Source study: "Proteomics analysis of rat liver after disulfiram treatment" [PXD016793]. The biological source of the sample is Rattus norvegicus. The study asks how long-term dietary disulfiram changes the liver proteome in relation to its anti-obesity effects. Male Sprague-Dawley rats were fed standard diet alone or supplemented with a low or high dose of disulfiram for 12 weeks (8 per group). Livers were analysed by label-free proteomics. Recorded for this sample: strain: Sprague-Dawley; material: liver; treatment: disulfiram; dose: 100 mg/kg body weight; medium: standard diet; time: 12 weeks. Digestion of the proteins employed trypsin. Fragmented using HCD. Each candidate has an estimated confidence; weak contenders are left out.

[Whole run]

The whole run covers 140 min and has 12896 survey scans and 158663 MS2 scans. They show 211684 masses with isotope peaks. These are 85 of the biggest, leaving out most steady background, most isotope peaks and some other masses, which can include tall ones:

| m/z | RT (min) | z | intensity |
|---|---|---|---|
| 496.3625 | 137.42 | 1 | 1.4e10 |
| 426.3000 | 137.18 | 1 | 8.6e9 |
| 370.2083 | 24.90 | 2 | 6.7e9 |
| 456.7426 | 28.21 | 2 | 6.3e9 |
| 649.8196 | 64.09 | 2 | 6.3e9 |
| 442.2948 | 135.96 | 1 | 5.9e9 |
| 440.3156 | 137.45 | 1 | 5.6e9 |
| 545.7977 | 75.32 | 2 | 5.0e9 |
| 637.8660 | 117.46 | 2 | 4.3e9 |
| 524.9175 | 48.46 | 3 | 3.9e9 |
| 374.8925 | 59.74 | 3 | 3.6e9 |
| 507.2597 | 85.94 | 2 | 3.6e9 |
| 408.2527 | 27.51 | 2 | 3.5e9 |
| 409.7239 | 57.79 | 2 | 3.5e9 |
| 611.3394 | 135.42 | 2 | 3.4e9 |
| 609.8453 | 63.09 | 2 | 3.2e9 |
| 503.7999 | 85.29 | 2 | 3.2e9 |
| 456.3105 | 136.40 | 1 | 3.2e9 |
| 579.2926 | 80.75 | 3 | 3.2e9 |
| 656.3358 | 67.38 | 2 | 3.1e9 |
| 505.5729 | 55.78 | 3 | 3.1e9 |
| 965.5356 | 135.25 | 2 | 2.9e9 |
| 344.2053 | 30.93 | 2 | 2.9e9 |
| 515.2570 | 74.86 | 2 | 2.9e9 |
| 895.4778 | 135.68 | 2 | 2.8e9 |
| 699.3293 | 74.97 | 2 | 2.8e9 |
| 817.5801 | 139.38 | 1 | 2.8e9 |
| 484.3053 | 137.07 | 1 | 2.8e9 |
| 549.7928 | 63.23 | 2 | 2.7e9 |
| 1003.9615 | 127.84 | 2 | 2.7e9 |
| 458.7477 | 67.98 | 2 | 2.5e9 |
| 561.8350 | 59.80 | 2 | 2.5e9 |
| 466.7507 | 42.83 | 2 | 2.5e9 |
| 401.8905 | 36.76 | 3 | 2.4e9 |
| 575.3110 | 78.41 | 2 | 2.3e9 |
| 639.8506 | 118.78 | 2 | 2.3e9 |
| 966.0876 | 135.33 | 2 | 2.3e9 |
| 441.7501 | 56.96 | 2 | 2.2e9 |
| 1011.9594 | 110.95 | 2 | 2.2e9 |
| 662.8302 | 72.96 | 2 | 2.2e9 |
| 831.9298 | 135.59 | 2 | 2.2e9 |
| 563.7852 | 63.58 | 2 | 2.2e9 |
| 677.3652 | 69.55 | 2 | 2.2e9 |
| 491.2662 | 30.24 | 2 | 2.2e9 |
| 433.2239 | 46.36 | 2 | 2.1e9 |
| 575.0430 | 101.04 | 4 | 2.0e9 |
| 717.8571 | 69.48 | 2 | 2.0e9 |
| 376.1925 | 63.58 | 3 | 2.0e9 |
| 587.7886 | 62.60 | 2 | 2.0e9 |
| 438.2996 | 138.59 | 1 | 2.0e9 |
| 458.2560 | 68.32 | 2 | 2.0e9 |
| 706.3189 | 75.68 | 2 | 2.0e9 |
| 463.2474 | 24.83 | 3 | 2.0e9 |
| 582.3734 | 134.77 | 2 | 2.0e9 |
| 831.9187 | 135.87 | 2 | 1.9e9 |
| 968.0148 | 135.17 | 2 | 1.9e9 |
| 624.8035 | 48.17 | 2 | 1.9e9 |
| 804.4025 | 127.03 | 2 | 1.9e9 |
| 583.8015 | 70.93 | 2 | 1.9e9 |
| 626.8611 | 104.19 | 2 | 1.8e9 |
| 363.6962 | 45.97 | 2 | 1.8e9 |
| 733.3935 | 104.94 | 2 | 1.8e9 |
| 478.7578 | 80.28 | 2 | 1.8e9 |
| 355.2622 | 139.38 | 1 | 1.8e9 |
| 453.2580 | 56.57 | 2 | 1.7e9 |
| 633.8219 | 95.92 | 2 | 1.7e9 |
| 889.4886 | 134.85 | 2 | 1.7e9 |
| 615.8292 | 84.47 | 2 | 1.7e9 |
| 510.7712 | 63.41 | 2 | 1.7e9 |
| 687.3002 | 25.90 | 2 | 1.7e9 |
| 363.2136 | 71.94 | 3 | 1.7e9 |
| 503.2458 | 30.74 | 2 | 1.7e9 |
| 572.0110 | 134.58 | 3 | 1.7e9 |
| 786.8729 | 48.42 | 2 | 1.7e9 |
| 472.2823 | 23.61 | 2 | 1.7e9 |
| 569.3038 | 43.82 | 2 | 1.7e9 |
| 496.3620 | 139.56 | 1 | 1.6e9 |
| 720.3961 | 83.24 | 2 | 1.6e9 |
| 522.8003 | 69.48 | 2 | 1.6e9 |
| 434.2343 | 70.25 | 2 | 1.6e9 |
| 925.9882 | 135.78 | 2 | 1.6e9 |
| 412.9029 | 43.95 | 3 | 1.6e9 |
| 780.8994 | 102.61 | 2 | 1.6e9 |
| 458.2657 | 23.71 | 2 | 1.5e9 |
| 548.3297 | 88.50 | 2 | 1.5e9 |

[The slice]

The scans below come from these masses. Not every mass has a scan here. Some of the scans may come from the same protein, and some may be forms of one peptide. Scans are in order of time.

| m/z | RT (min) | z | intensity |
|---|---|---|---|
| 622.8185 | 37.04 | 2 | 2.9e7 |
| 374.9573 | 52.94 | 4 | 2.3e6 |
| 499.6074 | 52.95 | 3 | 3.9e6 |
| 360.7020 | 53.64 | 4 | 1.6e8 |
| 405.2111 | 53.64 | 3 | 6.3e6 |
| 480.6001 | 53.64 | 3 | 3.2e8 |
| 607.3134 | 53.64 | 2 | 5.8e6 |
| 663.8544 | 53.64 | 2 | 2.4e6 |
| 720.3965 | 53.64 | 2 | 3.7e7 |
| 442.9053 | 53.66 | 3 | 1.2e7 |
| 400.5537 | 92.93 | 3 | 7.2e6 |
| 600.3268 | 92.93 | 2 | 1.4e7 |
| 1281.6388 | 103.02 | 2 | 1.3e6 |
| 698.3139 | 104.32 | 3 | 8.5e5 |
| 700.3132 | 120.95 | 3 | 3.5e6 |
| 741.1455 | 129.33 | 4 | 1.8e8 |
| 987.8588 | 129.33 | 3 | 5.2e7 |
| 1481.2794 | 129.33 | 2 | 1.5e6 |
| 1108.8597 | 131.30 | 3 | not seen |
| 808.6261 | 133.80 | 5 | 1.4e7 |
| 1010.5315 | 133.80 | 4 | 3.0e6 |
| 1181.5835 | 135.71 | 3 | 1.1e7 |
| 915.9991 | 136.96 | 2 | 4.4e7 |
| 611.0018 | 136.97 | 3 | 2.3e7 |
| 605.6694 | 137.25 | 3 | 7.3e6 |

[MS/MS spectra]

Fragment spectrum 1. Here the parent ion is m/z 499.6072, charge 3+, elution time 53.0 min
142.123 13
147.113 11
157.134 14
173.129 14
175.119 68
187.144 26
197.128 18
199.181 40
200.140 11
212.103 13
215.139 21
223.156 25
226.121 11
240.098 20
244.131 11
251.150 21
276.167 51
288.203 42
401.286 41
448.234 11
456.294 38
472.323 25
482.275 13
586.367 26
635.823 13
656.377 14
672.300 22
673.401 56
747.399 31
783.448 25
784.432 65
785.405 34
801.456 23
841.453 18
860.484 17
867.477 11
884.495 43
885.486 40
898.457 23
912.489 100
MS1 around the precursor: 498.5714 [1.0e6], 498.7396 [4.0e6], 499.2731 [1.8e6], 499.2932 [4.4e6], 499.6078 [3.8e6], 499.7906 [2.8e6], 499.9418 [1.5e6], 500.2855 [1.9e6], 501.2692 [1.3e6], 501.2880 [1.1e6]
Proposed peptide: LIDKEIISH[Carbamidomethyl]DTR
Confidence: 30%
Competing matches: LIDK[Carbamidomethyl]EIISHDTR 30%
Ions assigned under the best match: [(175.119, "y1+"), (276.167, "y2+"), (199.181, "a2+"), (785.405, "y6+"), (898.457, "y7+"), (672.300, "y5+"), (635.823, "y10++")]

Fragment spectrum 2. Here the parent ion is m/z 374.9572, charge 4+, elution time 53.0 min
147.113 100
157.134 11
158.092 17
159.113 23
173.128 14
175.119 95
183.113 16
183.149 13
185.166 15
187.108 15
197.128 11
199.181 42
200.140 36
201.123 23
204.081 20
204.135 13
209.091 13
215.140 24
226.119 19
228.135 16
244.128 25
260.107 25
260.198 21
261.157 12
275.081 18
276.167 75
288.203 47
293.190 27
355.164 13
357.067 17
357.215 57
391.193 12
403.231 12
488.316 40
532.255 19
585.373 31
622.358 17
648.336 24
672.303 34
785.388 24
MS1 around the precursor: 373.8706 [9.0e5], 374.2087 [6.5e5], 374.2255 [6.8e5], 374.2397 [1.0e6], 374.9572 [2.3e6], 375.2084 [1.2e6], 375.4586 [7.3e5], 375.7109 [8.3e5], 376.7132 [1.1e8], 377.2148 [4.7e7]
Proposed peptide: LIDKEIISH[Carbamidomethyl]DTR
Confidence: 40%
Ions assigned: [(175.119, "y1+"), (276.167, "y2+"), (357.215, "int(IDK)"), (199.181, "a2+"), (672.303, "y5+"), (785.388, "y6+"), (158.092, "y1-NH3+"), (391.193, "y3+")]

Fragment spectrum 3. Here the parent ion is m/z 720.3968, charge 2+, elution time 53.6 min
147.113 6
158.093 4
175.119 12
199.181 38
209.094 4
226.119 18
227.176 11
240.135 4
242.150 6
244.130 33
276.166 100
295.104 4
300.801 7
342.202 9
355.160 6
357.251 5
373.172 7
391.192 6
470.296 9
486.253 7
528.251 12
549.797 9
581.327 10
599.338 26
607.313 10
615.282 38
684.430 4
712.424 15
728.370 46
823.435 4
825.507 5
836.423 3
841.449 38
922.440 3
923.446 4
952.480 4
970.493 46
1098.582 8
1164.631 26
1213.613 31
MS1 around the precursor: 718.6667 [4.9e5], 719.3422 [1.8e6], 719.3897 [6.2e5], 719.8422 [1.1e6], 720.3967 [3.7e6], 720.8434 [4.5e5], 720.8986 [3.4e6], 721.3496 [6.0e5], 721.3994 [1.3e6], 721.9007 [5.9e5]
Proposed peptide: LIDKEIISHDTR
Confidence: 99%
Ions assigned: [(276.166, "y2+"), (970.493, "y8+"), (728.370, "y6+"), (841.449, "y7+"), (199.181, "a2+"), (615.282, "y5+"), (244.130, "int(DK)"), (1213.613, "y10+"), (599.338, "b5+"), (1164.631, "b10+"), (712.424, "b6+"), (528.251, "y4+"), (175.119, "y1+"), (227.176, "b2+"), (607.313, "y10++"), (581.327, "b5-H2O+"), (470.296, "b4+"), (342.202, "b3+"), (549.797, "y9++"), (1098.582, "y9+"), (373.172, "int(DKE)"), (486.253, "int(IDKE)"), (391.192, "y3+"), (355.160, "int(DKE-H2O)"), (825.507, "b7+"), (823.435, "y7-H2O+"), (952.480, "y8-H2O+"), (684.430, "a6+"), (158.093, "y1-NH3+")]

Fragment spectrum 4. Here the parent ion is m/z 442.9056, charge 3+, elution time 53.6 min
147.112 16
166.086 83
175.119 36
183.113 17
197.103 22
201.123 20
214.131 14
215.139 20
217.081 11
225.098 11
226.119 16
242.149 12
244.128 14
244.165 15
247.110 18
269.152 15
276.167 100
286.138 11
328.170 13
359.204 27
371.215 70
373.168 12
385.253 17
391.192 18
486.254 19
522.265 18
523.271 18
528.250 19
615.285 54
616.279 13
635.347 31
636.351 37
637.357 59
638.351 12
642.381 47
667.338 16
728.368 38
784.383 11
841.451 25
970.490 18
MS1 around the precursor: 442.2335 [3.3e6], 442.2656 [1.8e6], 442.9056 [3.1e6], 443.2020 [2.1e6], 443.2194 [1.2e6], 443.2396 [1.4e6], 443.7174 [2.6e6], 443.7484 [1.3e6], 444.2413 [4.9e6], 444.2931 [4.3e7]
Compared with scan 3, the neutral mass is about 113.08 Da lighter. The two peak together, so the shorter may have broken off the longer in the ion source. Recurring here: scan 3's y1+, y2+, y3+, y4+, y5+, y6+, y7+ and y8+. Shifted by that mass: scan 3's b5+ to 486.254 (b4+ here).
Proposed peptide: IDKEIISHDTR
Confidence: 99%
Ions assigned: [(276.167, "y2+"), (615.285, "y5+"), (728.368, "y6+"), (175.119, "y1+"), (841.451, "y7+"), (201.123, "a2+"), (486.254, "b4+"), (528.250, "y4+"), (970.490, "y8+"), (391.192, "y3+"), (373.168, "int(DKE)")]

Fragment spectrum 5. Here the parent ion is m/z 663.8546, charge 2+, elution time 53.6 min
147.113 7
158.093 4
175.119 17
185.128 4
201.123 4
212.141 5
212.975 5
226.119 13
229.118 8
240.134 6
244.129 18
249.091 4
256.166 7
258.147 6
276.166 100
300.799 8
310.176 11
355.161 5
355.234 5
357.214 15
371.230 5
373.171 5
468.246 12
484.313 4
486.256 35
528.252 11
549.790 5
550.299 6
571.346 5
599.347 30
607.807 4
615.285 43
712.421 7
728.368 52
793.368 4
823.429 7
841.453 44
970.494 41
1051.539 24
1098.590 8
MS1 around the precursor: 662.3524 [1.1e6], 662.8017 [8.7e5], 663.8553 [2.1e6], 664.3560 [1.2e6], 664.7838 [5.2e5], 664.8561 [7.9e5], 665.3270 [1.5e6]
Same neutral mass as scan 4, at another charge and at about the same time. The peaks in common include that scan's b4+, y1+, y2+, y4+, y5+, y6+, y7+ and y8+.
Proposed peptide: IDKEIISHDTR
Confidence: 99%
Ions assigned: [(276.166, "y2+"), (728.368, "y6+"), (841.453, "y7+"), (615.285, "y5+"), (970.494, "y8+"), (486.256, "b4+"), (1051.539, "b9+"), (244.129, "int(DK)"), (175.119, "y1+"), (357.214, "b3+"), (468.246, "b4-H2O+"), (528.252, "y4+"), (1098.590, "y9+"), (229.118, "b2+"), (712.421, "b6+"), (371.230, "int(KEI)"), (373.171, "int(DKE)"), (355.161, "int(DKE-H2O)"), (201.123, "a2+"), (158.093, "y1-NH3+"), (484.313, "int(KEII)")]

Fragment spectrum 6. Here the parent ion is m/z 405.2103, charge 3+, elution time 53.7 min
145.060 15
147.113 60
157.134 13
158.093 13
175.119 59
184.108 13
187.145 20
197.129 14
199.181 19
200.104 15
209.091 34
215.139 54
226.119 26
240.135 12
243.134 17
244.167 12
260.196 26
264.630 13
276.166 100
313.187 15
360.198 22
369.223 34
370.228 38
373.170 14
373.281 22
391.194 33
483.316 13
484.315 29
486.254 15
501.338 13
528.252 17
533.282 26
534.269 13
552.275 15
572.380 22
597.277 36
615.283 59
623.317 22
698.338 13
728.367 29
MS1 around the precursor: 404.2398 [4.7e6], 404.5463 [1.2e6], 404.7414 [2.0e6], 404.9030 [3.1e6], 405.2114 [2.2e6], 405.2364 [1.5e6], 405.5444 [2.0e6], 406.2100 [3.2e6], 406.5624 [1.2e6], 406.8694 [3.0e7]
Relative to scan 5, the neutral mass is about 113.09 Da lighter. The two peak together, so the shorter may have broken off the longer in the ion source. Shared peaks include scan 5's y1+, y2+, y4+, y5+ and y6+. Moved by the same mass: scan 5's b4+ to 373.170 (b3+ here).
Proposed peptide: DKEIISHDTR
Confidence: 99%
Ions assigned: [(276.166, "y2+"), (615.283, "y5+"), (175.119, "y1+"), (215.139, "int(EI-CO)"), (597.277, "y5-H2O+"), (391.194, "y3+"), (484.315, "int(KEII)"), (728.367, "y6+"), (226.119, "b2-H2O+"), (243.134, "int(EI)"), (528.252, "y4+"), (486.254, "b4+"), (373.170, "b3+"), (158.093, "y1-NH3+"), (264.630, "y4++")]

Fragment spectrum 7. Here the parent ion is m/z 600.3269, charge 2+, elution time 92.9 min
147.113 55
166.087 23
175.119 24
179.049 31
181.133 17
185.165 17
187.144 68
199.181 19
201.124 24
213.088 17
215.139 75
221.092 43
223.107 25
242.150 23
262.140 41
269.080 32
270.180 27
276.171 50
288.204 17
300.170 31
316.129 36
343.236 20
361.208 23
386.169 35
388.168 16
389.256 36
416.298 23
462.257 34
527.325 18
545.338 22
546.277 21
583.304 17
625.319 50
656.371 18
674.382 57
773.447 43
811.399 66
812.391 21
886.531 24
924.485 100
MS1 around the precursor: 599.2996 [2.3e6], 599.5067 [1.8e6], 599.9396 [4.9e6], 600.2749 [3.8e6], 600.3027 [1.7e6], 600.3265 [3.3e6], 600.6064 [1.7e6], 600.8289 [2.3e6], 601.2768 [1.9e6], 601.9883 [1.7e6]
Proposed peptide: FKLWYTVDK
Confidence: 99%
Ions assigned: [(924.485, "y7+"), (811.399, "y6+"), (147.113, "y1+"), (276.171, "b2+"), (625.319, "y5+"), (262.140, "y2+"), (389.256, "b3+"), (462.257, "y4+"), (361.208, "y3+")]

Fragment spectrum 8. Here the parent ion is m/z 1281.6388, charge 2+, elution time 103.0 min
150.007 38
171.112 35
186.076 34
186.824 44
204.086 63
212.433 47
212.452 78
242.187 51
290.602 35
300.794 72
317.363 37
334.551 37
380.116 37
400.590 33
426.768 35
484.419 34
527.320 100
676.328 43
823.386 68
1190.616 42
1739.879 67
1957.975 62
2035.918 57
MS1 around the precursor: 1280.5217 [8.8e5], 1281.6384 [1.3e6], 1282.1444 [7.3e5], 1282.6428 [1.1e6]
Proposed peptide: AVLKDPNDHTVC[Carbamidomethyl]YLLFANQSEK
Confidence: 90%
Ions assigned: [(527.320, "b5+"), (823.386, "y7+"), (1739.879, "b15+"), (1957.975, "b17+"), (2035.918, "y17+"), (242.187, "int(LK)"), (676.328, "y6+"), (1190.616, "b11+"), (171.112, "b2+")]

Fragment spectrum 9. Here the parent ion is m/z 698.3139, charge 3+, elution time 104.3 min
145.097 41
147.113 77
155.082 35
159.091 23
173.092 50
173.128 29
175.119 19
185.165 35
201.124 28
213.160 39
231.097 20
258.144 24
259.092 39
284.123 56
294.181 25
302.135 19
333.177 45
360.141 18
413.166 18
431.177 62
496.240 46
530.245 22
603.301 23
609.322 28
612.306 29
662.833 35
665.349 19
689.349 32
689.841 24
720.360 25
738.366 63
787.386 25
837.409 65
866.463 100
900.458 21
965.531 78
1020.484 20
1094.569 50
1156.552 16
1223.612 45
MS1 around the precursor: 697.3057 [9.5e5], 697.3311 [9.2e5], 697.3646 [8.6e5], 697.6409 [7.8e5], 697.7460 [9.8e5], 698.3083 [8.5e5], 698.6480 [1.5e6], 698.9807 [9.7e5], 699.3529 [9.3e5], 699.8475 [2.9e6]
Proposed peptide: M[Oxidation]SQYLENM[Oxidation]NIGDTIEFR
Confidence: 60%
Ions assigned: [(837.409, "y7+"), (665.349, "y5+"), (175.119, "y1+")]

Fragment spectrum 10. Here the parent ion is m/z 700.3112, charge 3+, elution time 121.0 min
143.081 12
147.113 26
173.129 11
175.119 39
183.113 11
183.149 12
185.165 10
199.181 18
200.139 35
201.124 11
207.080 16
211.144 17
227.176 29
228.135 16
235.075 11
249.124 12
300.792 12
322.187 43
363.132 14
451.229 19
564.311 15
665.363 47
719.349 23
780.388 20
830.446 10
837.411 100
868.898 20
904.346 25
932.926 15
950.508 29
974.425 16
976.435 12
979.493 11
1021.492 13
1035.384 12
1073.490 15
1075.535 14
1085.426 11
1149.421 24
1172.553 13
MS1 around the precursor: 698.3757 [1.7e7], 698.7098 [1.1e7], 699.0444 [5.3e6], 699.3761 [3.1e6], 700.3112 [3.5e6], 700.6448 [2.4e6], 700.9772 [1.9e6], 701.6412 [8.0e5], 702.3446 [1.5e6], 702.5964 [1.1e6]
Proposed peptide: M[Oxidation]SQYLENMNIGDTIEFR with a sodium ion in place of a proton (+21.982 Da) (unlocalised)
Confidence: 90%
Ions assigned: [(837.411, "y7+"), (665.363, "y5+"), (322.187, "y2+"), (175.119, "y1+"), (200.139, "int(NI-CO)"), (904.346, "b7+"), (1149.421, "b9+"), (868.898, "y14++"), (780.388, "y6+"), (451.229, "y3+"), (228.135, "int(NI)"), (207.080, "a2+"), (932.926, "y15++"), (564.311, "y4+"), (363.132, "b3+"), (1035.384, "b8+"), (976.435, "y16++"), (235.075, "b2+"), (1085.426, "b9-CH4SO+")]

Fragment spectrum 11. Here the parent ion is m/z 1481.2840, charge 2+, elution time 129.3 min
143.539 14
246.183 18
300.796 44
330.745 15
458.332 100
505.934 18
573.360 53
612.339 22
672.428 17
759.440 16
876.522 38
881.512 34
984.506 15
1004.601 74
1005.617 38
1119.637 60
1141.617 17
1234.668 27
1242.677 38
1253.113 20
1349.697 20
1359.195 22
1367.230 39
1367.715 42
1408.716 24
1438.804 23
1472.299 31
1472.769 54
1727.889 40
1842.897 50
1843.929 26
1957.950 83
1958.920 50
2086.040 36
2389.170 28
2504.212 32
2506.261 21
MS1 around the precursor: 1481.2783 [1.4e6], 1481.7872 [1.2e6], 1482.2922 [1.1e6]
Proposed peptide: IDGNLVIRPYTPVSSDDDKGFVDLVVK
Confidence: 99%
Ions assigned: [(458.332, "y4+"), (1957.950, "b18+"), (1004.601, "y9+"), (1119.637, "y10+"), (1472.769, "precursor-NH3++"), (573.360, "y5+"), (1842.897, "b17+"), (1727.889, "b16+"), (1367.230, "y25++"), (1242.677, "b11+"), (876.522, "y8+"), (2086.040, "b19+"), (881.512, "b8+"), (2504.212, "b23+"), (1472.299, "precursor-H2O++"), (2389.170, "b22+"), (1234.668, "y11+"), (1438.804, "b13+"), (612.339, "b6+"), (1349.697, "y12+"), (246.183, "y2+"), (1141.617, "b10+"), (672.428, "y6+")]

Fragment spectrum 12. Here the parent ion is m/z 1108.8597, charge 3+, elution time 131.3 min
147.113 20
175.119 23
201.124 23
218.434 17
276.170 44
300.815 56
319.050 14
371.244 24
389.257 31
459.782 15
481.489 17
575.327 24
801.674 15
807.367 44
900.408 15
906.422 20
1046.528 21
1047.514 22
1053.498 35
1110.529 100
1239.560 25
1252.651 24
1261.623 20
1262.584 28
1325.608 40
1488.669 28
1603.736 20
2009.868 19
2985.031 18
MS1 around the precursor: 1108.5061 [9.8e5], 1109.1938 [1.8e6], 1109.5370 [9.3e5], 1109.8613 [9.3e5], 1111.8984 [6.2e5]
Proposed peptide: FKLWYTVDKAPDAWDYSQGFVNEEM[Oxidation]IR
Confidence: 90%
Ions assigned: [(1110.529, "y9+"), (807.367, "y6+"), (276.170, "b2+"), (1325.608, "y11+"), (1053.498, "y8+"), (389.257, "b3+"), (1488.669, "y12+"), (1252.651, "b10+"), (371.244, "b3-H2O+"), (575.327, "b4+"), (175.119, "y1+"), (201.124, "int(TV)"), (1046.528, "y9-CH4SO+"), (906.422, "y7+"), (1603.736, "y13+")]

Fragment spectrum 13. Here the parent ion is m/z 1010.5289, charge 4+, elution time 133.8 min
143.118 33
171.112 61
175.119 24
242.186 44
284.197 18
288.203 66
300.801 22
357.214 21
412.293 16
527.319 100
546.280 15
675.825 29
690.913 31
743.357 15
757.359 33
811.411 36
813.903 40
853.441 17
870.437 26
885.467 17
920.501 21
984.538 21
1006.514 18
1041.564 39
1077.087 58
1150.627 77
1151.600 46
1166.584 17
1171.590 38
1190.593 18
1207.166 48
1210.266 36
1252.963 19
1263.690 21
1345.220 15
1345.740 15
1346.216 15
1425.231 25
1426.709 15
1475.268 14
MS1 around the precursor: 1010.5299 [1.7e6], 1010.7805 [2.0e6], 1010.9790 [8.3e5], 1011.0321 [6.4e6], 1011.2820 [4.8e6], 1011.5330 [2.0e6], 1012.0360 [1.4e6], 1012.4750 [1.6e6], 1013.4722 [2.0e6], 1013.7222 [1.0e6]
Compared with scan 8, the neutral mass is about 1476.82 Da heavier. Shared peaks include that scan's b2+, b5+ and b11+.
Proposed peptide: AVLKDPNDHTVC[Carbamidomethyl]YLLFANQSEKDILLRPELEELR
Confidence: 99%
Ions assigned: [(527.319, "b5+"), (1150.627, "y19++"), (288.203, "y2+"), (171.112, "b2+"), (1077.087, "y18++"), (1207.166, "y20++"), (242.186, "int(LK)"), (813.903, "b14++"), (1041.564, "y8+"), (1171.590, "y29+++"), (143.118, "a2+"), (757.359, "b13++"), (690.913, "y11++"), (675.825, "b12++"), (870.437, "b15++"), (1425.231, "y23++"), (175.119, "y1+"), (357.214, "int(LKD)"), (920.501, "y15++"), (1263.690, "y21++"), (984.538, "y16++"), (1190.593, "b11+"), (284.197, "b3+"), (853.441, "b8+"), (885.467, "y7+"), (412.293, "b4+"), (546.280, "y4+"), (1345.220, "y22++")]

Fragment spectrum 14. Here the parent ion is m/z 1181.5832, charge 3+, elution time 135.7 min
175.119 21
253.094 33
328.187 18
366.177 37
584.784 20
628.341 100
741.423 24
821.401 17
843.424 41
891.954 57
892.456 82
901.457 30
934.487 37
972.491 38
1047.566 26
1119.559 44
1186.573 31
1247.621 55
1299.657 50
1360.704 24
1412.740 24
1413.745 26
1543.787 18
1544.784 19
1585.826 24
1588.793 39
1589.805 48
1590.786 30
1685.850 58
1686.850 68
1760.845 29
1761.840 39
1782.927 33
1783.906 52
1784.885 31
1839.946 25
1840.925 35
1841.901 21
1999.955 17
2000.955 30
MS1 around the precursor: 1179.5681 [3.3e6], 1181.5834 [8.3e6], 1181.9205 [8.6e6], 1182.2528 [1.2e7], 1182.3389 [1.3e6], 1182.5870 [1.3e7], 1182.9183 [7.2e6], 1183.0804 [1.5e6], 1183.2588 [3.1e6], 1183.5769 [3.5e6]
Proposed peptide: DHLPPPGEETLILMC[Carbamidomethyl]GPPPMIQFAC[Carbamidomethyl]LPNLER
Confidence: 99%
Ions assigned: [(628.341, "y5+"), (892.456, "y15++ iso1"), (1686.850, "y14+ iso1"), (1685.850, "y14+"), (891.954, "y15++"), (1247.621, "y10+"), (1299.657, "b12+"), (1589.805, "y13+ iso1"), (1119.559, "y9+"), (843.424, "y14++"), (1588.793, "y13+"), (1761.840, "b16+ iso1"), (972.491, "y8+"), (366.177, "b3+"), (253.094, "b2+"), (1186.573, "b11+"), (2000.955, "y17+ iso1"), (901.457, "y7+"), (1760.845, "b16+"), (1413.745, "b13+ iso1"), (1412.740, "b13+"), (741.423, "y6+"), (1360.704, "y11+"), (175.119, "y1+"), (584.784, "b11-H2O++"), (1544.784, "b14+ iso1"), (1543.787, "b14+"), (1999.955, "y17+")]

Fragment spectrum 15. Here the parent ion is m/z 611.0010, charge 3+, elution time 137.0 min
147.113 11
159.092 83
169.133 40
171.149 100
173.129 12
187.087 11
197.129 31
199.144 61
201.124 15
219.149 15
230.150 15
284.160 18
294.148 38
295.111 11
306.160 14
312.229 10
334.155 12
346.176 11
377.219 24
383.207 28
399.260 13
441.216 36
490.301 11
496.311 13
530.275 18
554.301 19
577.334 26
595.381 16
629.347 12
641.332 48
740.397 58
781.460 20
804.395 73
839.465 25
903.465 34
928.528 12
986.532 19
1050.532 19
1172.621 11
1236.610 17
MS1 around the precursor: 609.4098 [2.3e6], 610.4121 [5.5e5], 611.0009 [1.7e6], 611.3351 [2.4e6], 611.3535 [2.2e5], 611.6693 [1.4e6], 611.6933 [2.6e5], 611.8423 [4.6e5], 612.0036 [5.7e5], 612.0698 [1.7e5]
Proposed peptide: VVLSPVWFVYSLFM[Oxidation]K
Confidence: 99%
Ions assigned: [(171.149, "a2+"), (159.092, "imm(W)"), (804.395, "y6+"), (199.144, "b2+"), (740.397, "y6-CH4SO+"), (641.332, "y5+"), (169.133, "int(PV-CO)"), (294.148, "y2+"), (441.216, "y3+"), (903.465, "y7+"), (197.129, "int(PV)"), (383.207, "int(PVW)"), (577.334, "y5-CH4SO+"), (839.465, "y7-CH4SO+"), (377.219, "y3-CH4SO+"), (781.460, "b7+"), (1050.532, "y8+"), (986.532, "y8-CH4SO+"), (554.301, "y4+"), (284.160, "int(SPV)"), (530.275, "int(PVWF)"), (1236.610, "y9+"), (595.381, "b6+"), (230.150, "y2-CH4SO+"), (201.124, "int(LS)"), (306.160, "int(WF-CO)"), (496.311, "b5+"), (399.260, "b4+"), (173.129, "int(LS-CO)"), (334.155, "int(WF)"), (629.347, "int(PVWFV)"), (928.528, "b8+"), (295.111, "int(FM[Oxidation])"), (490.301, "y4-CH4SO+"), (147.113, "y1+"), (312.229, "b3+")]

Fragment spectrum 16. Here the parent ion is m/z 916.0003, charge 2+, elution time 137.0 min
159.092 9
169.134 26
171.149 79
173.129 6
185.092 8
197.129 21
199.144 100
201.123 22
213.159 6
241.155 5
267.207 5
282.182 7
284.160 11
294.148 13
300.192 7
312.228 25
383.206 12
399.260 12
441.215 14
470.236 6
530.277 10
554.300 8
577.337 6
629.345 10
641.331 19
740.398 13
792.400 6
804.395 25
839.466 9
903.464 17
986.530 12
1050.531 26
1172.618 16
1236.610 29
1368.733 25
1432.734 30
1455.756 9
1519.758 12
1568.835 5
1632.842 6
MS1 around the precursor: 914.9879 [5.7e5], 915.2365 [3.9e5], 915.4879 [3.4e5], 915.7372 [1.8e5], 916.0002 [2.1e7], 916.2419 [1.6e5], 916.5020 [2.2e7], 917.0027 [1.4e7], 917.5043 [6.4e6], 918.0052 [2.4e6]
The same neutral mass as scan 15, at another charge and at about the same time. Shared peaks include scan 15's y2+, y3+, y4+, y5+, y6+, y7+, y8+ and y9+.
Proposed peptide: VVLSPVWFVYSLFM[Oxidation]K
Confidence: 99%
Ions assigned: [(199.144, "b2+"), (171.149, "a2+"), (1432.734, "y11+"), (1236.610, "y9+"), (169.134, "int(PV-CO)"), (1050.531, "y8+"), (312.228, "b3+"), (1368.733, "y11-CH4SO+"), (804.395, "y6+"), (201.123, "int(LS)"), (197.129, "int(PV)"), (641.331, "y5+"), (903.464, "y7+"), (1172.618, "y9-CH4SO+"), (441.215, "y3+"), (740.398, "y6-CH4SO+"), (294.148, "y2+"), (1519.758, "y12+"), (399.260, "b4+"), (986.530, "y8-CH4SO+"), (383.206, "int(PVW)"), (284.160, "int(SPV)"), (530.277, "int(PVWF)"), (629.345, "int(PVWFV)"), (159.092, "imm(W)"), (1455.756, "y12-CH4SO+"), (839.466, "y7-CH4SO+"), (185.092, "int(SP)"), (554.300, "y4+"), (282.182, "int(VLS-H2O)"), (300.192, "int(VLS)"), (1632.842, "y13+"), (173.129, "int(LS-CO)"), (213.159, "int(VL)"), (577.337, "y5-CH4SO+"), (470.236, "int(SPVW)")]

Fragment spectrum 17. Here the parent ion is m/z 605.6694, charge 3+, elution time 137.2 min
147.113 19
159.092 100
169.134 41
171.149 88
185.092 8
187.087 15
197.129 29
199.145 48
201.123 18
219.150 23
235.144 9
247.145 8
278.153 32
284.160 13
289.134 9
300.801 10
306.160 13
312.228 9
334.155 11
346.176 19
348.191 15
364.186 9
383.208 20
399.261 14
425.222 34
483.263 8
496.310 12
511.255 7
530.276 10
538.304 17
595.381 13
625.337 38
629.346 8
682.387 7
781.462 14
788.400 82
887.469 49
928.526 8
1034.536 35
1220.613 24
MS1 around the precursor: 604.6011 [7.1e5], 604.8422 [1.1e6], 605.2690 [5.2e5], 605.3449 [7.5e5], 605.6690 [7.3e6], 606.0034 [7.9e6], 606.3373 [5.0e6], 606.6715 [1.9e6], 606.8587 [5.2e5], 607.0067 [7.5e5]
Relative to scan 15, this peptide measures about 15.99 Da lighter. The peaks in common include scan 15's b2+, b3+, b4+, b5+, b6+, b7+, b8+ and y1+. Moved by the same mass: scan 15's y2+ to 278.153, y3+ to 425.222, y4+ to 538.304, y5+ to 625.337, y6+ to 788.400.
Proposed peptide: VVLSPVWFVYSLFMK
Confidence: 99%
Ions assigned: [(159.092, "imm(W)"), (171.149, "a2+"), (788.400, "y6+"), (887.469, "y7+"), (199.145, "b2+"), (169.134, "int(PV-CO)"), (625.337, "y5+"), (1034.536, "y8+"), (425.222, "y3+"), (278.153, "y2+"), (197.129, "int(PV)"), (1220.613, "y9+"), (219.150, "int(FV-CO)"), (383.208, "int(PVW)"), (346.176, "int(YSL-H2O)"), (147.113, "y1+"), (201.123, "int(LS)"), (538.304, "y4+"), (348.191, "int(SLF)"), (399.261, "b4+"), (781.462, "b7+"), (306.160, "int(WF-CO)"), (595.381, "b6+"), (284.160, "int(SPV)"), (496.310, "b5+"), (334.155, "int(WF)"), (530.276, "int(PVWF)"), (364.186, "int(YSL)"), (312.228, "b3+"), (185.092, "int(SP)"), (629.346, "int(PVWFV)"), (247.145, "int(FV)"), (928.526, "b8+"), (511.255, "int(YSLF)")]

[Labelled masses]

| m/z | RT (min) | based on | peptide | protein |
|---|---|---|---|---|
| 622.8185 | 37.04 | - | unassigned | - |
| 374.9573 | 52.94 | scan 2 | LIDKEIISH[Carbamidomethyl]DTR (only a guess) | Cyb5r3, if the peptide is right |
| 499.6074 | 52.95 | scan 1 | LIDKEIISH[Carbamidomethyl]DTR (only a guess) | Cyb5r3, if the peptide is right |
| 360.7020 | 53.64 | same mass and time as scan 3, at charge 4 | LIDKEIISHDTR | Cyb5r3 |
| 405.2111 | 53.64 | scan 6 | DKEIISHDTR | Cyb5r3 |
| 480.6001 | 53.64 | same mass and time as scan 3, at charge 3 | LIDKEIISHDTR | Cyb5r3 |
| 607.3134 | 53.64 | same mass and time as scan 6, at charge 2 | DKEIISHDTR | Cyb5r3 |
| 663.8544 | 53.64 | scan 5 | IDKEIISHDTR | Cyb5r3 |
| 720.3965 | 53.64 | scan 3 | LIDKEIISHDTR | Cyb5r3 |
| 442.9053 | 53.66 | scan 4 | IDKEIISHDTR | Cyb5r3 |
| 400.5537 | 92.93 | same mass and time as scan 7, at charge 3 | FKLWYTVDK | Cyb5r3 |
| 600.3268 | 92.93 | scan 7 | FKLWYTVDK | Cyb5r3 |
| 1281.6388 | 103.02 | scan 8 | AVLKDPNDHTVC[Carbamidomethyl]YLLFANQSEK | Cyb5r3 |
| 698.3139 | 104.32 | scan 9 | M[Oxidation]SQYLENM[Oxidation]NIGDTIEFR (uncertain) | Cyb5r3, if the peptide is right |
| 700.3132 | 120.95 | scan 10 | M[Oxidation]SQYLENMNIGDTIEFR plus a sodium ion in place of a proton (+21.982 Da), site not determined | Cyb5r3 |
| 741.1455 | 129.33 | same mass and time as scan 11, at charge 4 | IDGNLVIRPYTPVSSDDDKGFVDLVVK | Cyb5r3 |
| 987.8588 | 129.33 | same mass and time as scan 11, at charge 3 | IDGNLVIRPYTPVSSDDDKGFVDLVVK | Cyb5r3 |
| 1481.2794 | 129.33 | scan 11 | IDGNLVIRPYTPVSSDDDKGFVDLVVK | Cyb5r3 |
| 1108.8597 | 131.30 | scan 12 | FKLWYTVDKAPDAWDYSQGFVNEEM[Oxidation]IR | Cyb5r3 |
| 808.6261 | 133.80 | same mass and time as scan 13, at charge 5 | AVLKDPNDHTVC[Carbamidomethyl]YLLFANQSEKDILLRPELEELR | Cyb5r3 |
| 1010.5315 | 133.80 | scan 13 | AVLKDPNDHTVC[Carbamidomethyl]YLLFANQSEKDILLRPELEELR | Cyb5r3 |
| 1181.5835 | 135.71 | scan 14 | DHLPPPGEETLILMC[Carbamidomethyl]GPPPMIQFAC[Carbamidomethyl]LPNLER | Cyb5r3 |
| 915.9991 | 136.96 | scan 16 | VVLSPVWFVYSLFM[Oxidation]K | Cyb5r3 |
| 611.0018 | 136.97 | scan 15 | VVLSPVWFVYSLFM[Oxidation]K | Cyb5r3 |
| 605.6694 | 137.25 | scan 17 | VVLSPVWFVYSLFMK | Cyb5r3 |

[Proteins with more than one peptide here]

- Scans 3, 4, 5, 6, 7, 8, 10, 11, 12, 13, 14, 15, 16 and 17: 11 peptides of NADH-cytochrome b5 reductase 3 (Cyb5r3, P20070). These scans cover residues 11-25, 47-58, 85-111, 127-143, 193-226 and 233-290 of its 301 residues. Scans 1, 2 and 9 may belong here too.